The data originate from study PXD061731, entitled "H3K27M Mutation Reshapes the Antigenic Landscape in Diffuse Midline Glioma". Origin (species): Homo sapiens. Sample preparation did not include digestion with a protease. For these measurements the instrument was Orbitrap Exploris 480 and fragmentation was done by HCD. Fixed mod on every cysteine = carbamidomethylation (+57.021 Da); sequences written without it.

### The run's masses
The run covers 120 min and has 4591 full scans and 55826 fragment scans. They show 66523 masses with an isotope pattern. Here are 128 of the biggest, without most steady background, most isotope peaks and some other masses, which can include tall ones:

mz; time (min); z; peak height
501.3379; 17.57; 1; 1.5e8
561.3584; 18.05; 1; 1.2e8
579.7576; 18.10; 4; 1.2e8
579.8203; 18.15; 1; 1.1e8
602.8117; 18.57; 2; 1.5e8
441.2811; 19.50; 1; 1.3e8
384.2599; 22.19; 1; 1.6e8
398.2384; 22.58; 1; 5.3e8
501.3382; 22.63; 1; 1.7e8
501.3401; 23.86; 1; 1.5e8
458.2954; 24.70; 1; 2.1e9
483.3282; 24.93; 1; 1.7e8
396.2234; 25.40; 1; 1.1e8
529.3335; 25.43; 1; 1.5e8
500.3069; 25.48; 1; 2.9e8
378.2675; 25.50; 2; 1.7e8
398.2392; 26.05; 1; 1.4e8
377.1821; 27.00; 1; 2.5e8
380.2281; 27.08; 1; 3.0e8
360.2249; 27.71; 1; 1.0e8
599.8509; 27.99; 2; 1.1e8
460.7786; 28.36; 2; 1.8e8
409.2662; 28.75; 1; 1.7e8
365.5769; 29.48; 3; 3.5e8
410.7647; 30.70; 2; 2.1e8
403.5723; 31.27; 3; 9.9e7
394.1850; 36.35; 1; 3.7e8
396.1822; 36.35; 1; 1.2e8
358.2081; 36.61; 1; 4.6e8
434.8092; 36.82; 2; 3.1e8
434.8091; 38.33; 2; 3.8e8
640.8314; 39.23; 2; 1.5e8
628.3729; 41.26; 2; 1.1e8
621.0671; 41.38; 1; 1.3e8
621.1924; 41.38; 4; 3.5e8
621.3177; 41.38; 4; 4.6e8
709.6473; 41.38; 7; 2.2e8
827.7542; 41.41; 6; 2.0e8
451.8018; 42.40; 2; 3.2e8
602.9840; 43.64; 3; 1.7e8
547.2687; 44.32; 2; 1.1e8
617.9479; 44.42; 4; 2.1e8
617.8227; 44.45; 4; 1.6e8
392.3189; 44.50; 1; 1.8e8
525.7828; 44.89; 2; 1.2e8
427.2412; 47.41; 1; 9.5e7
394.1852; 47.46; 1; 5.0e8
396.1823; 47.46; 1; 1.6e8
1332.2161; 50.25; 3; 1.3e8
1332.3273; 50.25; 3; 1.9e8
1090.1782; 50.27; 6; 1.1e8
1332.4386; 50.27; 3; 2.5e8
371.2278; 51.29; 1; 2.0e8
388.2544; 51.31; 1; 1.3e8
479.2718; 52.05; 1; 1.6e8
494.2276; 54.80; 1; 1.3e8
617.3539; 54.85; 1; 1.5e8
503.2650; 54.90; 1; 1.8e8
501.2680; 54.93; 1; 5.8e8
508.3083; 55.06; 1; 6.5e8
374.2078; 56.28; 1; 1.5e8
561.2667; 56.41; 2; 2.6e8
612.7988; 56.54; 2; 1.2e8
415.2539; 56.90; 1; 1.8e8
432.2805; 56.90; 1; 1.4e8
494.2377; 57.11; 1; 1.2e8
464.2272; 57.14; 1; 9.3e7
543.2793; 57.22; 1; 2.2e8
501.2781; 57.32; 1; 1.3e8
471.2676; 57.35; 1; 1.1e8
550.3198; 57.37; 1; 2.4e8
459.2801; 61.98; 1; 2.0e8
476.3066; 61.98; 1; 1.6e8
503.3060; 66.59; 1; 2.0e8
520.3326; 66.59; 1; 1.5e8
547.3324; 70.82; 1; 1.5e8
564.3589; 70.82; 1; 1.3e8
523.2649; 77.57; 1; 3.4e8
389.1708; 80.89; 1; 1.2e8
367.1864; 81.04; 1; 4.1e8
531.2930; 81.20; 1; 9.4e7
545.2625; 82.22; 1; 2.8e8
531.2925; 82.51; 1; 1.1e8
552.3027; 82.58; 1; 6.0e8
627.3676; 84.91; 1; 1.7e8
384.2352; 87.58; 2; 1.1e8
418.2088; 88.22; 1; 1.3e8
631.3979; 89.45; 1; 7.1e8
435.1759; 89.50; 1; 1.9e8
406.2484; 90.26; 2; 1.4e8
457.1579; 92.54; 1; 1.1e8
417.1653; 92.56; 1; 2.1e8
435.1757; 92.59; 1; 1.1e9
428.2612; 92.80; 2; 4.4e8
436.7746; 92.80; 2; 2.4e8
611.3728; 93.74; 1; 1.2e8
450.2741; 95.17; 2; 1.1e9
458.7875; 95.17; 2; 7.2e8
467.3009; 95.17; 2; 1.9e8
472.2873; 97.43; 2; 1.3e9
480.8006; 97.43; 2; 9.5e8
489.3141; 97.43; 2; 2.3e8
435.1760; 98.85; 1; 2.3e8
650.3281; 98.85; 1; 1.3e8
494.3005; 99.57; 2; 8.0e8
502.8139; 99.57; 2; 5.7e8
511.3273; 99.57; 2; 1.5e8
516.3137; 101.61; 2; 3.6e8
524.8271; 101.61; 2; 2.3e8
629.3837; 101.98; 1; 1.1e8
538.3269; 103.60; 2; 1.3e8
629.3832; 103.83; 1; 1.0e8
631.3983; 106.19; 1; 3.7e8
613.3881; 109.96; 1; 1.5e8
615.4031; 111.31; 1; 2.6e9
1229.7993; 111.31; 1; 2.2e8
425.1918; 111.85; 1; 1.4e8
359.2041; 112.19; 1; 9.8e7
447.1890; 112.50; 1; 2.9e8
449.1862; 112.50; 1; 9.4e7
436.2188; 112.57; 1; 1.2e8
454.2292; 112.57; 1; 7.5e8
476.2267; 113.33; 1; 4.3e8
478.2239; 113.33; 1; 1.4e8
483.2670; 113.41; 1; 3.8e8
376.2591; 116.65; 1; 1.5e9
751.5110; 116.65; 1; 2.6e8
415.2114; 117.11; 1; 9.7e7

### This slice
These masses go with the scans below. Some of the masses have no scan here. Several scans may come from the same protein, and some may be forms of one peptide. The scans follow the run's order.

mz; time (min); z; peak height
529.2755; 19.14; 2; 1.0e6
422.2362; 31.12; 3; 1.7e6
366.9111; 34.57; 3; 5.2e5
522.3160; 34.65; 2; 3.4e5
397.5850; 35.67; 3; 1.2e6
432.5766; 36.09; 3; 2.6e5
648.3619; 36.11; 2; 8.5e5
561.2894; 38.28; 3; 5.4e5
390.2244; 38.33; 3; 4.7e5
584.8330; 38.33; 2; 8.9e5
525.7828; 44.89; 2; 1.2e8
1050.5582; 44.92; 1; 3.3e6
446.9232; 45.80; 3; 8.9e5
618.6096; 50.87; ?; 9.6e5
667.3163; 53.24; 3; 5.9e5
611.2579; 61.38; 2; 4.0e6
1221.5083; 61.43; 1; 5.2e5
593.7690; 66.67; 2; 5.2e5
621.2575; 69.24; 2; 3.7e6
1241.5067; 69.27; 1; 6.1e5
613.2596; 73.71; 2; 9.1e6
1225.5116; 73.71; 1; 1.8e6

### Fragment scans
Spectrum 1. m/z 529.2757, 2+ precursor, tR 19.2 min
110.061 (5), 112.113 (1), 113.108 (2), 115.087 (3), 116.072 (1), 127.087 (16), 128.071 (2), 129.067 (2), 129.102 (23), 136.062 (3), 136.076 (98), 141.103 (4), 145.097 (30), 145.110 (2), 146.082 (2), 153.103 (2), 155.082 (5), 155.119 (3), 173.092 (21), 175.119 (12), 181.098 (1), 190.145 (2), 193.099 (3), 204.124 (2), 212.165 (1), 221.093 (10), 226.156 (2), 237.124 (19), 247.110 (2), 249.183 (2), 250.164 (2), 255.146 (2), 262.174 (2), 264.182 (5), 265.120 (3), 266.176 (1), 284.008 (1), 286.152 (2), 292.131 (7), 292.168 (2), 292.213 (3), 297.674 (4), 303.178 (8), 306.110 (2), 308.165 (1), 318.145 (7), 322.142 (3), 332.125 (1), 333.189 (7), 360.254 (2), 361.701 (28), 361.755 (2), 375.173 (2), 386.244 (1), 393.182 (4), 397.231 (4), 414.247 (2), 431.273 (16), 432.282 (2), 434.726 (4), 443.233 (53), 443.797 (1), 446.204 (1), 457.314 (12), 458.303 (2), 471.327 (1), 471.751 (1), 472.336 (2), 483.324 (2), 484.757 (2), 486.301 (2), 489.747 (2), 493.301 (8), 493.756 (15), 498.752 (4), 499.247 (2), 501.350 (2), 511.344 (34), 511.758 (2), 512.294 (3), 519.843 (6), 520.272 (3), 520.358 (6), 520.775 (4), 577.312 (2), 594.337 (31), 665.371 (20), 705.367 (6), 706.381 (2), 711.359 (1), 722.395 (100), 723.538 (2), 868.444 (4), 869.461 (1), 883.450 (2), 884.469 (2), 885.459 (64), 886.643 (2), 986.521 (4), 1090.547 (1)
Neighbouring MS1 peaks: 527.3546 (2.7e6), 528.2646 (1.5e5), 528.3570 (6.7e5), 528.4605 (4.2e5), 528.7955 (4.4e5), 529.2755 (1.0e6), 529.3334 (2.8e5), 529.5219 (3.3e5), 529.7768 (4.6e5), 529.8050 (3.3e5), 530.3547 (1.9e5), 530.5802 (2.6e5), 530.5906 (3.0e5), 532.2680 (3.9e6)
Top hit: ATYGAYKQR
ID confidence: 99%
Protein: Lysosomal-associated transmembrane protein 4B (LAPTM4B, Q86VI4)
Peak assignments:
mz,ion
722.395,y(6)
136.076,imm Y
885.459,y(7)
443.233,y(7)^2
594.337,y(4)
145.097,a(2)
361.701,y(6)^2
173.092,b(2)
665.371,y(5)
237.124,int TY-CO
431.273,y(3)
493.756,y(8)^2
175.119,y(1)
221.093,int YG
303.178,y(2)
292.131,int YGA
318.145,b(3)-H2O
333.189,y(5)^2
705.367,y(6)-NH3
155.082,b(2)-H2O
297.674,y(4)^2
393.182,b(4)
520.775,precursor-H2O^2 iso1
520.272,precursor-H2O^2
322.142,int TYG
265.120,int TY
193.099,int YG-CO
414.247,y(3)-NH3
484.757,y(8)-H2O^2
286.152,y(2)-NH3
292.168,int YK
247.110,int TY-H2O
129.067,int GA
577.312,y(4)-NH3
446.204,b(5)-H2O
308.165,a(3)

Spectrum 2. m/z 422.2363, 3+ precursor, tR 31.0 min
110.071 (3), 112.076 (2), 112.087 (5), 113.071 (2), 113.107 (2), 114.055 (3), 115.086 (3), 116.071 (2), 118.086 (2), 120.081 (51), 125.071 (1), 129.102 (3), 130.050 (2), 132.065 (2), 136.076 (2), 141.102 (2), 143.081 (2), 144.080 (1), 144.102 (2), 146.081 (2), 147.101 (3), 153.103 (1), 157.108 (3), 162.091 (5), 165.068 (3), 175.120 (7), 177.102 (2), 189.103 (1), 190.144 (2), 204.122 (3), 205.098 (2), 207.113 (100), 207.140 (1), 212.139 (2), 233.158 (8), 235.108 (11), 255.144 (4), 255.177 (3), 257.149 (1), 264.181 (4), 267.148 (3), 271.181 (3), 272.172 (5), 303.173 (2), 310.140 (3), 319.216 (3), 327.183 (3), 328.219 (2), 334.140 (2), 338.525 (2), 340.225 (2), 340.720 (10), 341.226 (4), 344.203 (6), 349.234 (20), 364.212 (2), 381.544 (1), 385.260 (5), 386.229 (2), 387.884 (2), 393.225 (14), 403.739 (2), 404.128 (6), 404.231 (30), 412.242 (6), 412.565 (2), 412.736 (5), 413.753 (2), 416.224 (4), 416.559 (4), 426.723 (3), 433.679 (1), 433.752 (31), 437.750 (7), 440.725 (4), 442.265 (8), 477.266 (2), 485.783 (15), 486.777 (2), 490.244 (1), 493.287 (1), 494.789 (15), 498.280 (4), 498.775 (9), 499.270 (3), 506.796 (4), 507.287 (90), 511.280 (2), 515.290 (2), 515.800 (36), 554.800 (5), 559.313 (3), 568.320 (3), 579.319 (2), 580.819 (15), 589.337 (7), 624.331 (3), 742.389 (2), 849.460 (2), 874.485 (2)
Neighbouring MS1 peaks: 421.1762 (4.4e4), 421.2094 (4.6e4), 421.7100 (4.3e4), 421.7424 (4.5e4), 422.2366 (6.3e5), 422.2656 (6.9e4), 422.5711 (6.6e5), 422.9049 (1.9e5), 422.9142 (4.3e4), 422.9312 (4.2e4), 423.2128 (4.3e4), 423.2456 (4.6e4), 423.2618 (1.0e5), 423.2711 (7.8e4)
Top hit: SFFGERRIPR
ID confidence: 99%
Protein: Alpha-ketoglutarate-dependent dioxygenase alkB homolog 7, mitochondrial (ALKBH7, Q9BT30)
Peak assignments:
mz,ion
207.113,a(2)
507.287,y(8)-NH3^2
120.081,imm F
515.800,y(8)^2
433.752,y(7)-NH3^2
349.234,y(5)^2
580.819,y(9)-NH3^2
393.225,y(9)^3
235.108,b(2)
340.720,y(5)-NH3^2
442.265,y(7)^2
589.337,y(9)^2
175.120,y(1)
344.203,y(8)^3
112.087,imm R-NH3
385.260,y(3)
272.172,y(2)
506.796,y(8)-H2O^2
416.559,precursor-NH3^3
440.725,b(7)^2
255.144,y(2)-NH3
271.181,y(4)^2
157.108,y(1)-H2O
177.102,int FG-CO
334.140,int FGE
205.098,int FG
413.753,y(6)^2
490.244,int FGER

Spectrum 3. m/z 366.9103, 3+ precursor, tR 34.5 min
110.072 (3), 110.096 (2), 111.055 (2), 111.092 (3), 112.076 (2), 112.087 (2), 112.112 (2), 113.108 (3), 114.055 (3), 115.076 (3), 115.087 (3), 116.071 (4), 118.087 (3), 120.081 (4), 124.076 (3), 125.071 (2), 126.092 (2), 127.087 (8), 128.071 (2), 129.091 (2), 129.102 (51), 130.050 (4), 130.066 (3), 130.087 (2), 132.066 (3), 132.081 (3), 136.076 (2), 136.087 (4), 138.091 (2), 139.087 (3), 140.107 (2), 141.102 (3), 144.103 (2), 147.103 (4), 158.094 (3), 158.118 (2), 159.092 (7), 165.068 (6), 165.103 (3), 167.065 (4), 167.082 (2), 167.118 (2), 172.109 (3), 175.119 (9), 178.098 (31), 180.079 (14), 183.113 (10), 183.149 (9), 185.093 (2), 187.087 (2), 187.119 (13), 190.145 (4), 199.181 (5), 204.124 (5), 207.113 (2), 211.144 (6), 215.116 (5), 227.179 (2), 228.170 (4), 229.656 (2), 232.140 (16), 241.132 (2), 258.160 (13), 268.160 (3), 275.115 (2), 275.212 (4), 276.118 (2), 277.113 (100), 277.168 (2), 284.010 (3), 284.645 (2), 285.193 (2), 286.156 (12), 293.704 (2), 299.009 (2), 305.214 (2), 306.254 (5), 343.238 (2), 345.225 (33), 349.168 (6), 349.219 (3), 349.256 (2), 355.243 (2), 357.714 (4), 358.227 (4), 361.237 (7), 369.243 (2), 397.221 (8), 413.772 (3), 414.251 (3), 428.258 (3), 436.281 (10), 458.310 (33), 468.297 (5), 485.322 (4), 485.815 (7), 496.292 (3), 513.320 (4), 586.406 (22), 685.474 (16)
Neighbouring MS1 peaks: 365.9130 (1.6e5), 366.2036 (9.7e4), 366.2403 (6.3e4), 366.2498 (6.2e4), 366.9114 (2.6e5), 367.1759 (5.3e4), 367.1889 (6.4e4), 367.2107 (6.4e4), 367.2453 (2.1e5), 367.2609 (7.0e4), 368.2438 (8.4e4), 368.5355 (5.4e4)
Top hit: KVWVKLIGR
ID confidence: 99%
Protein: Zinc finger CCHC domain-containing protein 17 (ZCCHC17, Q9NP64)
Peak assignments:
mz,ion
345.225,y(3)
458.310,y(4)
586.406,y(5)
232.140,y(2)
685.474,y(6)
436.281,y(7)^2
175.119,y(1)
397.221,b(3)-NH3
159.092,imm W
485.815,y(8)^2
361.237,precursor-NH3^3
211.144,b(2)-NH3
215.116,y(2)-NH3
228.170,b(2)
513.320,b(4)
485.322,a(4)
496.292,b(4)-NH3
414.251,b(3)
158.094,y(1)-NH3
285.193,y(5)-NH3^2
112.087,imm R-NH3
293.704,y(5)^2
369.243,b(6)-NH3^2
343.238,y(6)^2
229.656,y(4)^2

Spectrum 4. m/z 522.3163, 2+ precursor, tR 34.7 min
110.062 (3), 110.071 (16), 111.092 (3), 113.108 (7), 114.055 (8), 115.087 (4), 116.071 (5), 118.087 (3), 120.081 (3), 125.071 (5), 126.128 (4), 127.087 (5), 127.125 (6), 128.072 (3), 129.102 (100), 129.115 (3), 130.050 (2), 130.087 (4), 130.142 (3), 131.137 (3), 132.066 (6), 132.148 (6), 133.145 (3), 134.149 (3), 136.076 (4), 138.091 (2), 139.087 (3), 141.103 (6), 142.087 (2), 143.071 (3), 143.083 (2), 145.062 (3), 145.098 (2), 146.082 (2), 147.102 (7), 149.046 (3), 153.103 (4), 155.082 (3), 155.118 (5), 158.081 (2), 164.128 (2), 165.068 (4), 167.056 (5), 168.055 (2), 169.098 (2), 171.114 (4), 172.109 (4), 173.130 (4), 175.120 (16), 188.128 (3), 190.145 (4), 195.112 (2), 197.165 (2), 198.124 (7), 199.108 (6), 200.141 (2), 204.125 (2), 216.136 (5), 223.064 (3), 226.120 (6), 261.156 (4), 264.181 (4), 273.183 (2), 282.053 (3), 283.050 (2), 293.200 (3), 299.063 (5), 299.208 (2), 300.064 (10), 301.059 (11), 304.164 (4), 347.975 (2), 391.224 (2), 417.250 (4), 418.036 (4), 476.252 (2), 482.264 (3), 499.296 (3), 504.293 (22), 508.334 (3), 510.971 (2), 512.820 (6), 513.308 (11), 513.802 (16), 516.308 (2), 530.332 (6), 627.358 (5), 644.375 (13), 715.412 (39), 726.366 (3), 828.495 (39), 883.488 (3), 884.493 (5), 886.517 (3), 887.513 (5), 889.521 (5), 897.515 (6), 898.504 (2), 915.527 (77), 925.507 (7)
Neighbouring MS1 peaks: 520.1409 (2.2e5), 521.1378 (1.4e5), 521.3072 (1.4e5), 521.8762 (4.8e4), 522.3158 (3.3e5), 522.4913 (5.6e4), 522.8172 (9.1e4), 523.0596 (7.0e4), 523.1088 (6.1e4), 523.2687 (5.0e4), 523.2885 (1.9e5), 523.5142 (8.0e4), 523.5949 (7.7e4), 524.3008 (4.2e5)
Top hit: KSIANLIER
ID confidence: 99%
Protein: DNA-directed RNA polymerase III subunit RPC3 (POLR3C, Q9BUI4)
Peak assignments:
mz,ion
915.527,y(8)
715.412,y(6)
828.495,y(7)
175.120,y(1)
513.802,precursor-NH3^2
644.375,y(5)
513.308,precursor-H2O^2
198.124,b(2)-H2O
199.108,b(2)-NH3
530.332,y(4)
897.515,y(8)-H2O
216.136,b(2)
417.250,y(3)
304.164,y(2)
129.115,imm R
898.504,y(8)-NH3

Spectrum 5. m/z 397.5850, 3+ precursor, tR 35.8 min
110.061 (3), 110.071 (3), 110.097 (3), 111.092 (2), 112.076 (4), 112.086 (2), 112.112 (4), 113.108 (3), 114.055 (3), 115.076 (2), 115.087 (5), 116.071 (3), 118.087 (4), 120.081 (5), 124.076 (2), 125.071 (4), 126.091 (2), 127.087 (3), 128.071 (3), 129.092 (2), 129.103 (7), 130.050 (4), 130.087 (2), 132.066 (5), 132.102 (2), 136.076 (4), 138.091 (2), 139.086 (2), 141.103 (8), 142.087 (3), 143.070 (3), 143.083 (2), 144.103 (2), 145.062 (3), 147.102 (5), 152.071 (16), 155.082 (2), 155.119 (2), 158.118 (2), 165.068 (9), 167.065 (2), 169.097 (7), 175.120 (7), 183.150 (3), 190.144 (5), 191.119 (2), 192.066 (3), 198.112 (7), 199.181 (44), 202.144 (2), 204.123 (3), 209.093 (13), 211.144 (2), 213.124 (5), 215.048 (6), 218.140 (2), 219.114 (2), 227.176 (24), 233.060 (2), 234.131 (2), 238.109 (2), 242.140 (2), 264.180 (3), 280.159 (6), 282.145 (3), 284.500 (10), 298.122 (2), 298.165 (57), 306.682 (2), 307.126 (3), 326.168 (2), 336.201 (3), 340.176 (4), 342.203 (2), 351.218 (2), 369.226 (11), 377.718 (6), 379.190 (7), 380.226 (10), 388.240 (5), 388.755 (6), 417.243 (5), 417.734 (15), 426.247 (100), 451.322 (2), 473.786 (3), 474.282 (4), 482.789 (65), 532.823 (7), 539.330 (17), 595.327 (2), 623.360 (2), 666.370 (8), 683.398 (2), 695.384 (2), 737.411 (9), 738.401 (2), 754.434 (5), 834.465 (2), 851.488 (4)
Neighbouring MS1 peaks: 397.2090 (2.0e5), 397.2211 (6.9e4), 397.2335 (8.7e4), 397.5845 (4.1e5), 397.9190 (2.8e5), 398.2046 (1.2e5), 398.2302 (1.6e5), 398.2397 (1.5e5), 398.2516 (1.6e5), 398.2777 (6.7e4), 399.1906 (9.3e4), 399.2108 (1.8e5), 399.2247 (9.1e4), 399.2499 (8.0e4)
Top hit: LLLPAASRPPR
ID confidence: 99%
Protein: Splicing factor ESS-2 homolog (ESS2, Q96DF8)
Peak assignments:
mz,ion
426.247,y(8)^2
482.789,y(9)^2
199.181,a(2)
227.176,b(2)
539.330,y(10)^2
417.734,y(8)-NH3^2
369.226,y(3)
284.500,y(8)^3
737.411,y(7)-NH3
141.103,int PA-CO
666.370,y(6)-NH3
175.120,y(1)
169.097,int PA
377.718,y(7)^2
115.087,int AA-CO
417.243,y(8)-H2O^2
754.434,y(7)
851.488,y(8)
473.786,y(9)-H2O^2
183.150,int LP-CO
211.144,int LP
683.398,y(6)
342.203,y(6)^2
143.083,int AA
351.218,y(3)-H2O
306.682,y(5)^2
834.465,y(8)-NH3
112.086,imm R-NH3
595.327,y(5)-NH3

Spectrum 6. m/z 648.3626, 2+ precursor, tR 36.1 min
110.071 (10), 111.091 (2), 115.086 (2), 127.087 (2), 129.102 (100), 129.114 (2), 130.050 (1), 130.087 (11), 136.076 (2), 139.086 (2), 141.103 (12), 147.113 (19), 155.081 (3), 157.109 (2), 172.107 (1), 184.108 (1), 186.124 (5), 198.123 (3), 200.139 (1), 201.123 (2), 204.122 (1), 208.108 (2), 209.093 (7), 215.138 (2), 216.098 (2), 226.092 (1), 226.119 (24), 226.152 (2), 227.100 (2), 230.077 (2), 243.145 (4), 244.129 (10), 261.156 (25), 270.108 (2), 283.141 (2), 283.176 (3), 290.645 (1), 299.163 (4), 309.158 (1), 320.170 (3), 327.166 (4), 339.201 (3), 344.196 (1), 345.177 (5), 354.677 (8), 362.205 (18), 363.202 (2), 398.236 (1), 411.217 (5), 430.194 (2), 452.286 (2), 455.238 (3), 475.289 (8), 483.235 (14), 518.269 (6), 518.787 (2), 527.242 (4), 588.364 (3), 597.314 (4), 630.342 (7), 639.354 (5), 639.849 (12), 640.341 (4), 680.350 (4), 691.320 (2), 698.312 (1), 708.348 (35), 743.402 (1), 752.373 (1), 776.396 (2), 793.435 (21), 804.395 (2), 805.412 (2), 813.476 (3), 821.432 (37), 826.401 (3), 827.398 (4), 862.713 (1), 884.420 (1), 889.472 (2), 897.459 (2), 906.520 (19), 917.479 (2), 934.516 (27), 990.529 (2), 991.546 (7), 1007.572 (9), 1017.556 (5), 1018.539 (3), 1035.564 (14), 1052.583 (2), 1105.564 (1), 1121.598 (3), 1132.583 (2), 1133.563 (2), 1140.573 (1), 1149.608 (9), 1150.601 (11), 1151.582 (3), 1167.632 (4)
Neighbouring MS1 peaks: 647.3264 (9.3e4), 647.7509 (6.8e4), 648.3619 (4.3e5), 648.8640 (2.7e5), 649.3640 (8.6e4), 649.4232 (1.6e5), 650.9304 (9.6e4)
Top hit: RYYPQILTNK
ID confidence: 99%
Protein: Caspase recruitment domain-containing protein 19 (CARD19, Q96LW7)
Peak assignments:
mz,ion
129.102,y(1)-H2O
821.432,b(6)
708.348,b(5)
934.516,b(7)
261.156,y(2)
226.119,int PQ
793.435,a(6)
906.520,a(7)
147.113,y(1)
362.205,y(3)
1035.564,b(8)
483.235,b(3)
639.849,precursor-NH3^2
1150.601,b(9) iso1
130.087,y(1)-NH3
244.129,y(2)-NH3
1149.608,b(9)
1007.572,a(8)
354.677,b(5)^2
475.289,y(4)
639.354,precursor-H2O^2
1017.556,b(8)-H2O
345.177,y(3)-NH3
411.217,b(6)^2
243.145,y(2)-H2O
680.350,a(5)
813.476,y(7)
455.238,a(3)
1121.598,y(9)-H2O
339.201,int PQI
1018.539,b(8)-NH3
198.123,int PQ-CO
320.170,b(2)
216.098,int TN
215.138,int LT
129.114,a(1)
691.320,b(5)-NH3
1132.583,b(9)-NH3
136.076,imm Y
452.286,int PQIL
398.236,y(7)-H2O^2
344.196,y(3)-H2O

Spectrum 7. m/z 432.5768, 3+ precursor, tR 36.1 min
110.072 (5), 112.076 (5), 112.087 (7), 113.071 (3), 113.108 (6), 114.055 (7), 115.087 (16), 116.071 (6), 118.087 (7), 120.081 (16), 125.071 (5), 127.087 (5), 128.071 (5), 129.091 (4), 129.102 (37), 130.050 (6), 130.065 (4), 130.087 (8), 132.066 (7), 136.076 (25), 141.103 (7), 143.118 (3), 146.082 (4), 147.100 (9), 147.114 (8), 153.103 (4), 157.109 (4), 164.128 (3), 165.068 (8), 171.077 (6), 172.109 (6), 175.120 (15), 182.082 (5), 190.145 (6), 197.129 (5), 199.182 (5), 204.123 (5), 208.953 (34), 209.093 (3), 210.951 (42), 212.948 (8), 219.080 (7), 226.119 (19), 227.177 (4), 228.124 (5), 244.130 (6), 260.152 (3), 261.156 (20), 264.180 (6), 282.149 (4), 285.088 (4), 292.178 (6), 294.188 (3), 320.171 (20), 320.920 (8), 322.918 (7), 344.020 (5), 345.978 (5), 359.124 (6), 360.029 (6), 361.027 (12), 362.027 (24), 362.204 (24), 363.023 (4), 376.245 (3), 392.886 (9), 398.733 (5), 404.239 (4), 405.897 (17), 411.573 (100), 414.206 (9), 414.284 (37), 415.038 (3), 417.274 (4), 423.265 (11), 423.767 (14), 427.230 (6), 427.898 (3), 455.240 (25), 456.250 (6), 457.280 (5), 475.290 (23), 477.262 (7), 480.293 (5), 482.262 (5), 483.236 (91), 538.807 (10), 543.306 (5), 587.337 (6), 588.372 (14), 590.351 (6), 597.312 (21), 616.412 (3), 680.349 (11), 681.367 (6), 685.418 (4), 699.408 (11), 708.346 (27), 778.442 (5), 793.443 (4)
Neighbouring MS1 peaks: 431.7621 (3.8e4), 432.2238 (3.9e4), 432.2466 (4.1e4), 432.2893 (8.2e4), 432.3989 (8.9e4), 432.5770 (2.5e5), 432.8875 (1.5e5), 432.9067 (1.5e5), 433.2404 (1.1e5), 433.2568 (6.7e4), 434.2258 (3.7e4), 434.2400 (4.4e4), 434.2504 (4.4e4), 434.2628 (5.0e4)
The same neutral mass as scan 6, at another charge and at about the same time. The peaks in common include that scan's b(2), b(3), b(5), y(1), y(2), y(3) and y(4).
Top hit: RYYPQILTNK
ID confidence: 99%
Protein: Caspase recruitment domain-containing protein 19 (CARD19, Q96LW7)
Peak assignments:
mz,ion
483.236,b(3)
129.102,y(1)-H2O
708.346,b(5)
136.076,imm Y
455.240,a(3)
362.204,y(3)
475.290,y(4)
261.156,y(2)
320.171,b(2)
588.372,y(5)
699.408,y(6)-NH3
680.349,a(5)
147.114,y(1)
130.087,y(1)-NH3
112.087,imm R-NH3
244.130,y(2)-NH3
292.178,a(2)
398.733,y(7)-NH3^2
457.280,y(4)-H2O

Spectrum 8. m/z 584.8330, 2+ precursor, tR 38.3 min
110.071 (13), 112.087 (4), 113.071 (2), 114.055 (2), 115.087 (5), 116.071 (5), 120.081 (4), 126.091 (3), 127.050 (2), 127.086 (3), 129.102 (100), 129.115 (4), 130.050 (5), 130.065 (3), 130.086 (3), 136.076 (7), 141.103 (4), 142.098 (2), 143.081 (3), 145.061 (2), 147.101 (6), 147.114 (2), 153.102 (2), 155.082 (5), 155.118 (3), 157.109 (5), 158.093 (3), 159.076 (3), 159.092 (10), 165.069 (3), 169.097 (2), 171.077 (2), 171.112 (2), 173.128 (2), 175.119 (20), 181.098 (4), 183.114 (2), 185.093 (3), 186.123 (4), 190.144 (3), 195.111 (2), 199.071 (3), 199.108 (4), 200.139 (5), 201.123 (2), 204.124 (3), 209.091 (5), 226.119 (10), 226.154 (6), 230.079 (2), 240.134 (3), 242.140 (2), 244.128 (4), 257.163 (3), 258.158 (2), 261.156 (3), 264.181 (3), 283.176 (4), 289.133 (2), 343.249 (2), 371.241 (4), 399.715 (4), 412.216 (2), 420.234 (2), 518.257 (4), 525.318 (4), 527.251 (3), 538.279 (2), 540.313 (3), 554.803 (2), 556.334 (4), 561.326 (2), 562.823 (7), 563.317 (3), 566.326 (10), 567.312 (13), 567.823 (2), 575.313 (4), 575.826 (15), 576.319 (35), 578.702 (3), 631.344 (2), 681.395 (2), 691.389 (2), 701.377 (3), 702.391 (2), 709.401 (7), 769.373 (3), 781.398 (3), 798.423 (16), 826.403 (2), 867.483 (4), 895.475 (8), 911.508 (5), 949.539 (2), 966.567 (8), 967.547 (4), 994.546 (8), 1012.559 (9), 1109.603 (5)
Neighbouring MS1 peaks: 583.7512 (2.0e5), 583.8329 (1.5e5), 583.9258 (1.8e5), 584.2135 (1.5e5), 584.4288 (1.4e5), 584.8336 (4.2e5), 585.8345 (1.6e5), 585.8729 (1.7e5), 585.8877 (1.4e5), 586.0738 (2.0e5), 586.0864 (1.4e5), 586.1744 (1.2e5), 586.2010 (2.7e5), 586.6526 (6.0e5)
Top hit: RTLPGPSWVR
ID confidence: 99%
Protein: Alpha-ketoglutarate-dependent dioxygenase alkB homolog 7, mitochondrial (ALKBH7, Q9BT30)
Peak assignments:
mz,ion
576.319,precursor-NH3^2
175.119,y(1)
798.423,y(7)
575.826,precursor-H2O^2
159.092,imm W
1012.559,y(9)
994.546,b(9)
895.475,b(8)
709.401,b(7)
911.508,y(8)
157.109,y(1)-H2O
371.241,b(3)
112.087,imm R-NH3
867.483,a(8)
129.115,a(1)
525.318,b(5)
399.715,y(7)^2
257.163,y(2)-NH3
781.398,y(7)-NH3
701.377,y(6)
158.093,y(1)-NH3
691.389,b(7)-H2O
258.158,b(2)
343.249,a(3)

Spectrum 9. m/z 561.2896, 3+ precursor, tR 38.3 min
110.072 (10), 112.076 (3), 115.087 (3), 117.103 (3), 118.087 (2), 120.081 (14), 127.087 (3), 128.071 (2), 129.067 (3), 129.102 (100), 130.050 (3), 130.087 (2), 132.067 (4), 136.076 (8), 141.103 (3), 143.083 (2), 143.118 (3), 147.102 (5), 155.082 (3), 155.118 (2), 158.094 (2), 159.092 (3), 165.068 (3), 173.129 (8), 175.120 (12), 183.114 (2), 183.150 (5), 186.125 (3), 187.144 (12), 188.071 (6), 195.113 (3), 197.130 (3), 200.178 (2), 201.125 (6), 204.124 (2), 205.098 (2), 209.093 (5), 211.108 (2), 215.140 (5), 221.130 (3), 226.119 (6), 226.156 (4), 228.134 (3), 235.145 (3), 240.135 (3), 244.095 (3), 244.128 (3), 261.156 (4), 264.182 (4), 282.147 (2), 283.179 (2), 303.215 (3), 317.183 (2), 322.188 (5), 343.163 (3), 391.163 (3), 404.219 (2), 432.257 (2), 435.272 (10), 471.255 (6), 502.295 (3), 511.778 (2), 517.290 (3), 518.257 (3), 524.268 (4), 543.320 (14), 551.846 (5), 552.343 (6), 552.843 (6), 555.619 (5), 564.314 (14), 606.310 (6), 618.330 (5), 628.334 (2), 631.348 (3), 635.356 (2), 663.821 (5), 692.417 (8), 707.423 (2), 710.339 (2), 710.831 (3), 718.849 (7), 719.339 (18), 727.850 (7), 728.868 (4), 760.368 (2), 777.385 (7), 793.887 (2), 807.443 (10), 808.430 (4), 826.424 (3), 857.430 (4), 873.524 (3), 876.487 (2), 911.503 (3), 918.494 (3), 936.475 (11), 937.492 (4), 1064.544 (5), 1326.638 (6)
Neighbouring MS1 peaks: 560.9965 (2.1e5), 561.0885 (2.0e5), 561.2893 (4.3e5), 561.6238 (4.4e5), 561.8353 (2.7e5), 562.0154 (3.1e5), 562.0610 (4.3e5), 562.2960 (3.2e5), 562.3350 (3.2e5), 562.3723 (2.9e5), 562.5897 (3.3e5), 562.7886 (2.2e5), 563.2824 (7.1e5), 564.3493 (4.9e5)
Top hit: KVQDFQEDKELFR
ID confidence: 99%
Protein: Phytanoyl-CoA dioxygenase, peroxisomal (PHYH, O14832)
Peak assignments:
mz,ion
719.339,y(11)-NH3^2
564.314,y(4)
120.081,imm F
175.120,y(1)
936.475,y(7)
435.272,y(3)
807.443,y(6)
692.417,y(5)
777.385,y(12)^2
727.850,y(11)^2
718.849,y(11)-H2O^2
1326.638,y(10)
471.255,b(4)
606.310,y(9)^2
663.821,y(10)^2
618.330,b(5)
555.619,precursor-NH3^3
1064.544,y(8)
322.188,y(2)
524.268,y(8)-NH3^2
857.430,b(7)-H2O
391.163,int QDF
343.163,int VQD
158.094,y(1)-NH3
404.219,y(6)^2
200.178,a(2)

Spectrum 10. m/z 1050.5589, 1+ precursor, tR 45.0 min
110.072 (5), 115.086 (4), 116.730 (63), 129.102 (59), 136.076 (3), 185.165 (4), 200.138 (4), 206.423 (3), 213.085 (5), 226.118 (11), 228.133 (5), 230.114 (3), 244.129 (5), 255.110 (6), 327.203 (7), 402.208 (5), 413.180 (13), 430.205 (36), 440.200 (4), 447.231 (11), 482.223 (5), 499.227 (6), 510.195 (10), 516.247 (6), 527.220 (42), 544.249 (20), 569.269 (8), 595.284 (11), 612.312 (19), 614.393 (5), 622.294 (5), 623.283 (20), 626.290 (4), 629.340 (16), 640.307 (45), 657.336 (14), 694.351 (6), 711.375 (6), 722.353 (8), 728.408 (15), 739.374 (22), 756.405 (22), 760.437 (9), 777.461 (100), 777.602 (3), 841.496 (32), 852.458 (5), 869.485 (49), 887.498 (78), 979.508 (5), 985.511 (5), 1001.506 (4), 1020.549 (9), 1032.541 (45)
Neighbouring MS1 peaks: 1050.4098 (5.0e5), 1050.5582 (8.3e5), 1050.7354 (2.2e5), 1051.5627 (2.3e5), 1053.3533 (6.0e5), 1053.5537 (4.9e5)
Top hit: ASDRNIVLY
ID confidence: 99%
Protein: DDB1- and CUL4-associated factor 13 (DCAF13, Q9NV06)
Peak assignments:
mz,ion
777.461,y(6)
869.485,b(8)
640.307,b(6)-NH3
1032.541,precursor-H2O
527.220,b(5)-NH3
430.205,b(4)
756.405,b(7)
739.374,b(7)-NH3
544.249,b(5)
629.340,a(6)
728.408,a(7)
657.336,b(6)
413.180,b(4)-NH3
760.437,y(6)-NH3
327.203,int NIV
852.458,b(8)-NH3
402.208,a(4)
228.133,int NI
200.138,int NI-CO
136.076,imm Y

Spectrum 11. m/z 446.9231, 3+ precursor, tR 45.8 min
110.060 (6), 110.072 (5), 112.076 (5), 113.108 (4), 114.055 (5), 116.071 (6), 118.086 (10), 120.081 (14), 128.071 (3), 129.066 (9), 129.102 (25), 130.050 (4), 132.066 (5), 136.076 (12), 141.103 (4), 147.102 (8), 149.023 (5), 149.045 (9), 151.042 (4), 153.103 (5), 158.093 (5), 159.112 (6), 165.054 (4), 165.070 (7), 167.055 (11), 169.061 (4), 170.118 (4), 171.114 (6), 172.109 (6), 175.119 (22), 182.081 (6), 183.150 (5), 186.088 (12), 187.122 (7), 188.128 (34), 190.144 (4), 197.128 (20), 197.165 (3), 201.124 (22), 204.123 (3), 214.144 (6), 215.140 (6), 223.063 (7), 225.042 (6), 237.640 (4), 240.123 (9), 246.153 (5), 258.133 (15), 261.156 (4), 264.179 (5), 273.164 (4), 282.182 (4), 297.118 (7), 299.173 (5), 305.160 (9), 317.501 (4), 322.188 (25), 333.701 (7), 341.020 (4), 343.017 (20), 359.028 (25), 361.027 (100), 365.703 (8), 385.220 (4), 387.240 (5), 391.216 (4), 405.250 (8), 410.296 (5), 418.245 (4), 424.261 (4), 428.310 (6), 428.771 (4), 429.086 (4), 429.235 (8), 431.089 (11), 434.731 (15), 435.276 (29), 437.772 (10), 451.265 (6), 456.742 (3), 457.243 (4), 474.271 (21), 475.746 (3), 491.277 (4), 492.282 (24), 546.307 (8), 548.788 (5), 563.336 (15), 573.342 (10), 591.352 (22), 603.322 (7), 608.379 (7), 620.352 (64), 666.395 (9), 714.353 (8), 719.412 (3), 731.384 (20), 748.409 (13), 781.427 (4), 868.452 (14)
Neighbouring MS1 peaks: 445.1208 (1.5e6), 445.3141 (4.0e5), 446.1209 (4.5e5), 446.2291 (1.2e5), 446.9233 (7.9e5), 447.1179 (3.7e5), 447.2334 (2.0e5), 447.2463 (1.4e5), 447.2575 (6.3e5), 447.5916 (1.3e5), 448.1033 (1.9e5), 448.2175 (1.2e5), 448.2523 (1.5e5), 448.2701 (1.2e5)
Top hit: KYLSVQGQLFR
ID confidence: 99%
Protein: Mitochondrial carrier homolog 1 (MTCH1, Q9NZJ7)
Peak assignments:
mz,ion
620.352,y(5)
435.276,y(3)
322.188,y(2)
492.282,b(4)
175.119,y(1)
591.352,b(5)
474.271,b(4)-H2O
731.384,y(6)-NH3
563.336,y(4)
120.081,imm F
748.409,y(6)
136.076,imm Y
573.342,b(5)-H2O
305.160,y(2)-NH3
546.307,y(4)-NH3
405.250,b(3)
603.322,y(5)-NH3
387.240,b(3)-H2O
158.093,y(1)-NH3
299.173,int GQL
418.245,y(3)-NH3
237.640,b(4)-H2O^2
719.412,b(6)

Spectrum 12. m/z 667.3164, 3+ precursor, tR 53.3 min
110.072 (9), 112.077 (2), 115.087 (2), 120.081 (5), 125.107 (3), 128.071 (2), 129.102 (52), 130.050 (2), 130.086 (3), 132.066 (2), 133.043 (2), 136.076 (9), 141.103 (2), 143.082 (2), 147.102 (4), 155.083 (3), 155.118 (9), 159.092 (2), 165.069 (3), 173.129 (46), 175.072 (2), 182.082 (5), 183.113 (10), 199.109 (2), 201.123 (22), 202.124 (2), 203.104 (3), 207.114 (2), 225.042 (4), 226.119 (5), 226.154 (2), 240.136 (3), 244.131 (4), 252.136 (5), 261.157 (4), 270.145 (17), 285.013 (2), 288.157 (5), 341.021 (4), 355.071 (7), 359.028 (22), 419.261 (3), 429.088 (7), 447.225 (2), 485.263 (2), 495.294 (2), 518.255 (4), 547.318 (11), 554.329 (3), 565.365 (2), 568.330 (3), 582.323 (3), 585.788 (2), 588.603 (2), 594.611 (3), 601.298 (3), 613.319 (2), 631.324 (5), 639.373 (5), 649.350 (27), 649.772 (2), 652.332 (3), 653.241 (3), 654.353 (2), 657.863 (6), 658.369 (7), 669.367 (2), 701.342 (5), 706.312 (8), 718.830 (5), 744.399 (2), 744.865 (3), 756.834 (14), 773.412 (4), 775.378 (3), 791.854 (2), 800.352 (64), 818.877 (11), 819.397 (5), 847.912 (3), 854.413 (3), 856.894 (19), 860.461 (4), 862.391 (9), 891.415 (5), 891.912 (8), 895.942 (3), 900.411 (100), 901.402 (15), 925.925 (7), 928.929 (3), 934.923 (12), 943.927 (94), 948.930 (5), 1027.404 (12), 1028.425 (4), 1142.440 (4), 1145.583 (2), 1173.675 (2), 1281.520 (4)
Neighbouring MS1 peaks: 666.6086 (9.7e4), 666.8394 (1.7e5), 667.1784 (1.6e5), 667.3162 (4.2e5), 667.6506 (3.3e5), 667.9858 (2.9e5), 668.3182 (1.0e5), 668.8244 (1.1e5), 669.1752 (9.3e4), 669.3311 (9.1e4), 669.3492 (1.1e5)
Top hit: LSSLSTLRDGNWRDGCY
ID confidence: 99%
Protein: SLAIN motif-containing protein 1 (SLAIN1, Q8ND83)
Peak assignments:
mz,ion
900.411,y(15)^2
943.927,y(16)^2
800.352,y(13)^2
173.129,a(2)
201.123,b(2)
856.894,y(14)^2
270.145,b(3)-H2O
756.834,y(12)^2
934.923,y(16)-H2O^2
1027.404,y(8)
183.113,b(2)-H2O
136.076,imm Y
706.312,y(11)^2
182.082,y(1)
288.157,b(3)
1142.440,y(9)
653.241,y(5)-NH3
649.772,y(10)^2
175.072,int SS
133.043,imm C(cam)
159.092,imm W
202.124,b(2) iso1

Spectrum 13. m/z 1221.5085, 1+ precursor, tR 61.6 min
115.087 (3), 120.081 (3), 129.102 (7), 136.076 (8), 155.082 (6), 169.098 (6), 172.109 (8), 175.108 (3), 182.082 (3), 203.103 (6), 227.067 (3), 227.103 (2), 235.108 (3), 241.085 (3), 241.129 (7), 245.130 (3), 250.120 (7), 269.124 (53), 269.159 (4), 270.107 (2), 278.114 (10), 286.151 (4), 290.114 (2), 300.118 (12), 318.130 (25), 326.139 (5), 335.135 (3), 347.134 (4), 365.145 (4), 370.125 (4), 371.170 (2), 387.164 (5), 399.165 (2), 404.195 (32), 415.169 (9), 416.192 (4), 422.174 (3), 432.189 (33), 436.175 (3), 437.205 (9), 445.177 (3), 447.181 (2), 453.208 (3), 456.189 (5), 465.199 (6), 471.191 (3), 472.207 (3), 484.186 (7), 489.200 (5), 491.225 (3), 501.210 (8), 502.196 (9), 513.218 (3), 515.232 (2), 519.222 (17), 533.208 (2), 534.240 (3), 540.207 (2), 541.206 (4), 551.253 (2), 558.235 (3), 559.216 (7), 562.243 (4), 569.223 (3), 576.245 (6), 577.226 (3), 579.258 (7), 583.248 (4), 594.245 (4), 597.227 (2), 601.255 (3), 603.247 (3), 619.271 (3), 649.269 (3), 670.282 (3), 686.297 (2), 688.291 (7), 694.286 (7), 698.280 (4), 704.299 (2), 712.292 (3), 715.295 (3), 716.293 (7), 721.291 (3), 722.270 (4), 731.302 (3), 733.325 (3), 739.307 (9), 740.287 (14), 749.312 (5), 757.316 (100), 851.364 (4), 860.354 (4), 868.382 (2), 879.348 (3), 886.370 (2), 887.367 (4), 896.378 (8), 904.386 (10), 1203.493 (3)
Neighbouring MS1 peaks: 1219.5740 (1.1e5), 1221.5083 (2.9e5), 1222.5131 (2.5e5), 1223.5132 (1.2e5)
Top hit: TTDFPGNYSGY
ID confidence: 99%
Protein: DNA-directed RNA polymerases I and III subunit RPAC1 (POLR1C, O15160)
Peak assignments:
mz,ion
757.316,y(7)
269.124,int PGN
432.189,int PGNY
318.130,b(3)
519.222,int PGNYS
740.287,y(7)-NH3
904.386,y(8)
739.307,y(7)-H2O
437.205,a(4)
896.378,b(8)
136.076,imm Y
716.293,b(7)-NH3
576.245,int PGNYSG
465.199,b(4)
203.103,b(2)
326.139,y(3)
489.200,y(4)
887.367,y(8)-NH3
562.243,b(5)
365.145,int NYS
347.134,int NYS-H2O
416.192,int FPGN
120.081,imm F
733.325,b(7)
601.255,b(6)-H2O
603.247,y(5)
175.108,a(2)
471.191,y(4)-H2O
715.295,b(7)-H2O
335.135,int GNY
1203.493,precursor-H2O
619.271,b(6)
182.082,y(1)
879.348,b(8)-NH3
886.370,y(8)-H2O
868.382,a(8)

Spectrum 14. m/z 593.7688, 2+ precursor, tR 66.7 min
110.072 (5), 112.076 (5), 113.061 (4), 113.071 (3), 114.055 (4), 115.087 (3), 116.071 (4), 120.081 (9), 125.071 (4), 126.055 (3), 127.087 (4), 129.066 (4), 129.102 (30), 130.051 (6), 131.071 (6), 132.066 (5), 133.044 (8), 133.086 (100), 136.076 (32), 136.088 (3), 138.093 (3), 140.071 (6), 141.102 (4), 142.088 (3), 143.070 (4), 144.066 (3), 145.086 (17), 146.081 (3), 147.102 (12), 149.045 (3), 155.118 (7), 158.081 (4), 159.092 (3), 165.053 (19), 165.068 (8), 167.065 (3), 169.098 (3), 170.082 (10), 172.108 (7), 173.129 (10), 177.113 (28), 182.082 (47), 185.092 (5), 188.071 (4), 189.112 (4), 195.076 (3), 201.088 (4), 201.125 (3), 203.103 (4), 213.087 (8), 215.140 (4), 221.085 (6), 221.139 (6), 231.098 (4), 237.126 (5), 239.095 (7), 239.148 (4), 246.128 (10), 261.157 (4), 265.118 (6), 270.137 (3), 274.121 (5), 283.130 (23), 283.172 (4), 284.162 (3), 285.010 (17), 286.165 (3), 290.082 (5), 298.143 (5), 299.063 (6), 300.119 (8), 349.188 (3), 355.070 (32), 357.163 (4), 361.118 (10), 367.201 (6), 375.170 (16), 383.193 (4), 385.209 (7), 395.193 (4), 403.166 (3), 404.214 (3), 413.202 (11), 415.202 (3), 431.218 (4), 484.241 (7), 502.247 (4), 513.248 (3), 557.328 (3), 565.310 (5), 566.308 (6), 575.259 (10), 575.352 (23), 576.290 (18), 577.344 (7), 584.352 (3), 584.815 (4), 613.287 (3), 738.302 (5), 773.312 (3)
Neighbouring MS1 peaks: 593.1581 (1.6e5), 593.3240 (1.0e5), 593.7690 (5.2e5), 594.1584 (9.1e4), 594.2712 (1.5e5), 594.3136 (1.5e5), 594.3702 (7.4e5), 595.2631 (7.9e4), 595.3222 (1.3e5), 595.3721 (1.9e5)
Top hit: ETSIAECLTY
ID confidence: 99%
Protein: DNA damage-binding protein 1 (DDB1, Q16531)
Peak assignments:
mz,ion
182.082,y(1)
136.076,imm Y
283.130,y(2)
375.170,int CLT
413.202,b(4)-H2O
361.118,int AEC
133.044,imm C(cam)
300.119,b(3)-H2O
213.087,b(2)-H2O
484.241,b(5)-H2O
265.118,y(2)-H2O
231.098,b(2)
502.247,b(5)
203.103,a(2)
357.163,int CLT-H2O
431.218,b(4)
613.287,b(6)-H2O
403.166,int ECL
773.312,b(7)-H2O

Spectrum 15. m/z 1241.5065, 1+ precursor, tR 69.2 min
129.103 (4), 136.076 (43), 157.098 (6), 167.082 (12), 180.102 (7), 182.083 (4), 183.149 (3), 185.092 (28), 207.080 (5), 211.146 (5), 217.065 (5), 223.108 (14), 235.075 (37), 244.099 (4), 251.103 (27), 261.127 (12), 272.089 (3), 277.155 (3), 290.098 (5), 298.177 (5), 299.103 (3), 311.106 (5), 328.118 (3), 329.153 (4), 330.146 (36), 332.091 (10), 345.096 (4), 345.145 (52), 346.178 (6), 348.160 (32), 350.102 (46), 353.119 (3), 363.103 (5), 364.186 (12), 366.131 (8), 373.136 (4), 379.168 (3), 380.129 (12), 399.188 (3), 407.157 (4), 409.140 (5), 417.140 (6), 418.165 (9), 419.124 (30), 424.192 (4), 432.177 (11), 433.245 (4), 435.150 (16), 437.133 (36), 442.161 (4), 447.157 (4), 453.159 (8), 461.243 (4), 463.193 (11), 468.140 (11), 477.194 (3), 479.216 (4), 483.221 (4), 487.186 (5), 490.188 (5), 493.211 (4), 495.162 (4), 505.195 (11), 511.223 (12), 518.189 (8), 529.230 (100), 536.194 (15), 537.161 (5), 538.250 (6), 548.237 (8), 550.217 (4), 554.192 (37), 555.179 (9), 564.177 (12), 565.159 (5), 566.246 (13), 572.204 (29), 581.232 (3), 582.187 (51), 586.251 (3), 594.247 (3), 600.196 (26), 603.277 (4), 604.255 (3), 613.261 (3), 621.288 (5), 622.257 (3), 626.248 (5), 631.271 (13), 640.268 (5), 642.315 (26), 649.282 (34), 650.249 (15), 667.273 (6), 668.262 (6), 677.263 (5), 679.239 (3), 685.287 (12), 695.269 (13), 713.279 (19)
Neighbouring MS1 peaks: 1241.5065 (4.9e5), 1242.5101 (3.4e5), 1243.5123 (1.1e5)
Top hit: M[+15.9949]SDSYLPSYY
ID confidence: 99%
Protein: YTH domain-containing family protein 2 (YTHDF2, Q9Y5A9)
Peak assignments:
mz,ion
529.230,y(4)
345.145,y(2)
582.187,b(5)-H2O
350.102,b(3)
136.076,imm Y
235.075,b(2)
437.133,b(4)
649.282,b(6)-CH4SO
572.204,a(5)
642.315,y(5)
600.196,b(5)
713.279,b(6)
695.269,b(6)-H2O
511.223,y(4)-H2O
685.287,a(6)
364.186,int SYL
432.177,y(3)
366.131,int DSY
453.159,int SDSY
346.178,int SYL-H2O
298.177,int LPS
290.098,int SDS
409.140,a(4)
207.080,a(2)
479.216,int DSYL
182.083,y(1)
461.243,int SYLP
373.136,b(4)-CH4SO
272.089,int SDS-H2O

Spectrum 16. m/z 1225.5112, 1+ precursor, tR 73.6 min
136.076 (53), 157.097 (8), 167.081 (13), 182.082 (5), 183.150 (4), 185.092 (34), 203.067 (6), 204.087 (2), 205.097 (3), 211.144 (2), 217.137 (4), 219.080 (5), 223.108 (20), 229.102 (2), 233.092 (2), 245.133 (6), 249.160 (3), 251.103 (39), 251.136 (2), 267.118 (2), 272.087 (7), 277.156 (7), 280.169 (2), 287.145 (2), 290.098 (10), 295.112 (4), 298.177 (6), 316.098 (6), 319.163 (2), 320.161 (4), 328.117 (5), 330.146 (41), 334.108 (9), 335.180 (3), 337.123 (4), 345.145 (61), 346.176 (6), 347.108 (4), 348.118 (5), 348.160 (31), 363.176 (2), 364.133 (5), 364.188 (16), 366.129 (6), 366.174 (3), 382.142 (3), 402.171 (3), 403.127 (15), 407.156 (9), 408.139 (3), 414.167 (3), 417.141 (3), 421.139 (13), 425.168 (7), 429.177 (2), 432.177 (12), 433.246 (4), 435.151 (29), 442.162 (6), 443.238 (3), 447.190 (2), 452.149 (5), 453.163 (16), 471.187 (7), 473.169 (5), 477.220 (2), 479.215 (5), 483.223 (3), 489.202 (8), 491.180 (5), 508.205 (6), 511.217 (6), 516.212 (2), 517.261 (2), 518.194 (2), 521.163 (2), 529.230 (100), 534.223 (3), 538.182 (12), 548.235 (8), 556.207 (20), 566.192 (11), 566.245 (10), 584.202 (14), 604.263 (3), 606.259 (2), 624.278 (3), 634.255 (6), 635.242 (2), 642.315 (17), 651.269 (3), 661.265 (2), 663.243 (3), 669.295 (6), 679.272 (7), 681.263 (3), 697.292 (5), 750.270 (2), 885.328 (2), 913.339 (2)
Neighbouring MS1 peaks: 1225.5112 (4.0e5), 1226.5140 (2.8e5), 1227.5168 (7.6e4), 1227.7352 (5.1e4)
Compared with scan 15, the neutral mass is about 16.00 Da lighter. Shared peaks include that scan's y(1), y(2), y(3), y(4) and y(5). Moved by the same mass: that scan's b(2) to 219.080, b(3) to 334.108, b(4) to 421.139, b(5) to 584.202, b(6) to 697.292.
Top hit: MSDSYLPSYY
ID confidence: 99%
Protein: YTH domain-containing family protein 2 (YTHDF2, Q9Y5A9)
Peak assignments:
mz,ion
529.230,y(4)
345.145,y(2)
136.076,imm Y
556.207,a(5)
642.315,y(5)
364.188,int SYL
453.163,int SDSY
584.202,b(5)
421.139,b(4)
432.177,y(3)
566.192,b(5)-H2O
290.098,int SDS
334.108,b(3)
272.087,int SDS-H2O
679.272,b(6)-H2O
366.129,int DSY
346.176,int SYL-H2O
511.217,y(4)-H2O
669.295,a(6)
298.177,int LPS
348.118,int DSY-H2O
182.082,y(1)
219.080,b(2)
479.215,int DSYL
697.292,b(6)
414.167,y(3)-H2O

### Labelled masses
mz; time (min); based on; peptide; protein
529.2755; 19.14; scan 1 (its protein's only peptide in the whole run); ATYGAYKQR; LAPTM4B (rests on one peptide)
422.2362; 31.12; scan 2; SFFGERRIPR; ALKBH7
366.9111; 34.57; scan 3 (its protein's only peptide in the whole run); KVWVKLIGR; ZCCHC17 (rests on one peptide)
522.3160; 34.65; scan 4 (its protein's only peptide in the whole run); KSIANLIER; POLR3C (rests on one peptide)
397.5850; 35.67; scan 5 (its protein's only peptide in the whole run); LLLPAASRPPR; ESS2 (rests on one peptide)
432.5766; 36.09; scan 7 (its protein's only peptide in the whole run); RYYPQILTNK; CARD19 (rests on one peptide)
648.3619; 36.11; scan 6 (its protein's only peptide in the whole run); RYYPQILTNK; CARD19 (rests on one peptide)
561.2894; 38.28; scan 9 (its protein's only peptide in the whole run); KVQDFQEDKELFR; PHYH (rests on one peptide)
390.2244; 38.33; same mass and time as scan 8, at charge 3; RTLPGPSWVR; ALKBH7
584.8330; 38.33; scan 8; RTLPGPSWVR; ALKBH7
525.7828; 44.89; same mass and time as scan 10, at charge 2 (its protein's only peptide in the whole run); ASDRNIVLY; DCAF13 (rests on one peptide)
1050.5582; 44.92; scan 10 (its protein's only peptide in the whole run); ASDRNIVLY; DCAF13 (rests on one peptide)
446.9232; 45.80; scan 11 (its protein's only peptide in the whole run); KYLSVQGQLFR; MTCH1 (rests on one peptide)
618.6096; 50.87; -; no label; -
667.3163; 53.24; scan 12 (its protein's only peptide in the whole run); LSSLSTLRDGNWRDGCY; SLAIN1 (rests on one peptide)
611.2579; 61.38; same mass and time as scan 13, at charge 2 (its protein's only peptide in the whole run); TTDFPGNYSGY; POLR1C (rests on one peptide)
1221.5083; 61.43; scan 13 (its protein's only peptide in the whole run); TTDFPGNYSGY; POLR1C (rests on one peptide)
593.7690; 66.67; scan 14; ETSIAECLTY; DDB1
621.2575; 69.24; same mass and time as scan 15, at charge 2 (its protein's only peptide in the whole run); M[+15.9949]SDSYLPSYY; YTHDF2 (rests on one peptide)
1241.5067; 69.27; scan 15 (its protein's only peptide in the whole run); M[+15.9949]SDSYLPSYY; YTHDF2 (rests on one peptide)
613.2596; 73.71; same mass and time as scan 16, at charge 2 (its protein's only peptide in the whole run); MSDSYLPSYY; YTHDF2 (rests on one peptide)
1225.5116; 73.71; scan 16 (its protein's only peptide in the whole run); MSDSYLPSYY; YTHDF2 (rests on one peptide)

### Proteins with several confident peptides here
- Scans 2 and 8: 2 peptides of Alpha-ketoglutarate-dependent dioxygenase alkB homolog 7, mitochondrial (ALKBH7, Q9BT30). These scans cover residues 10-19 and 185-194 of its 221 residues.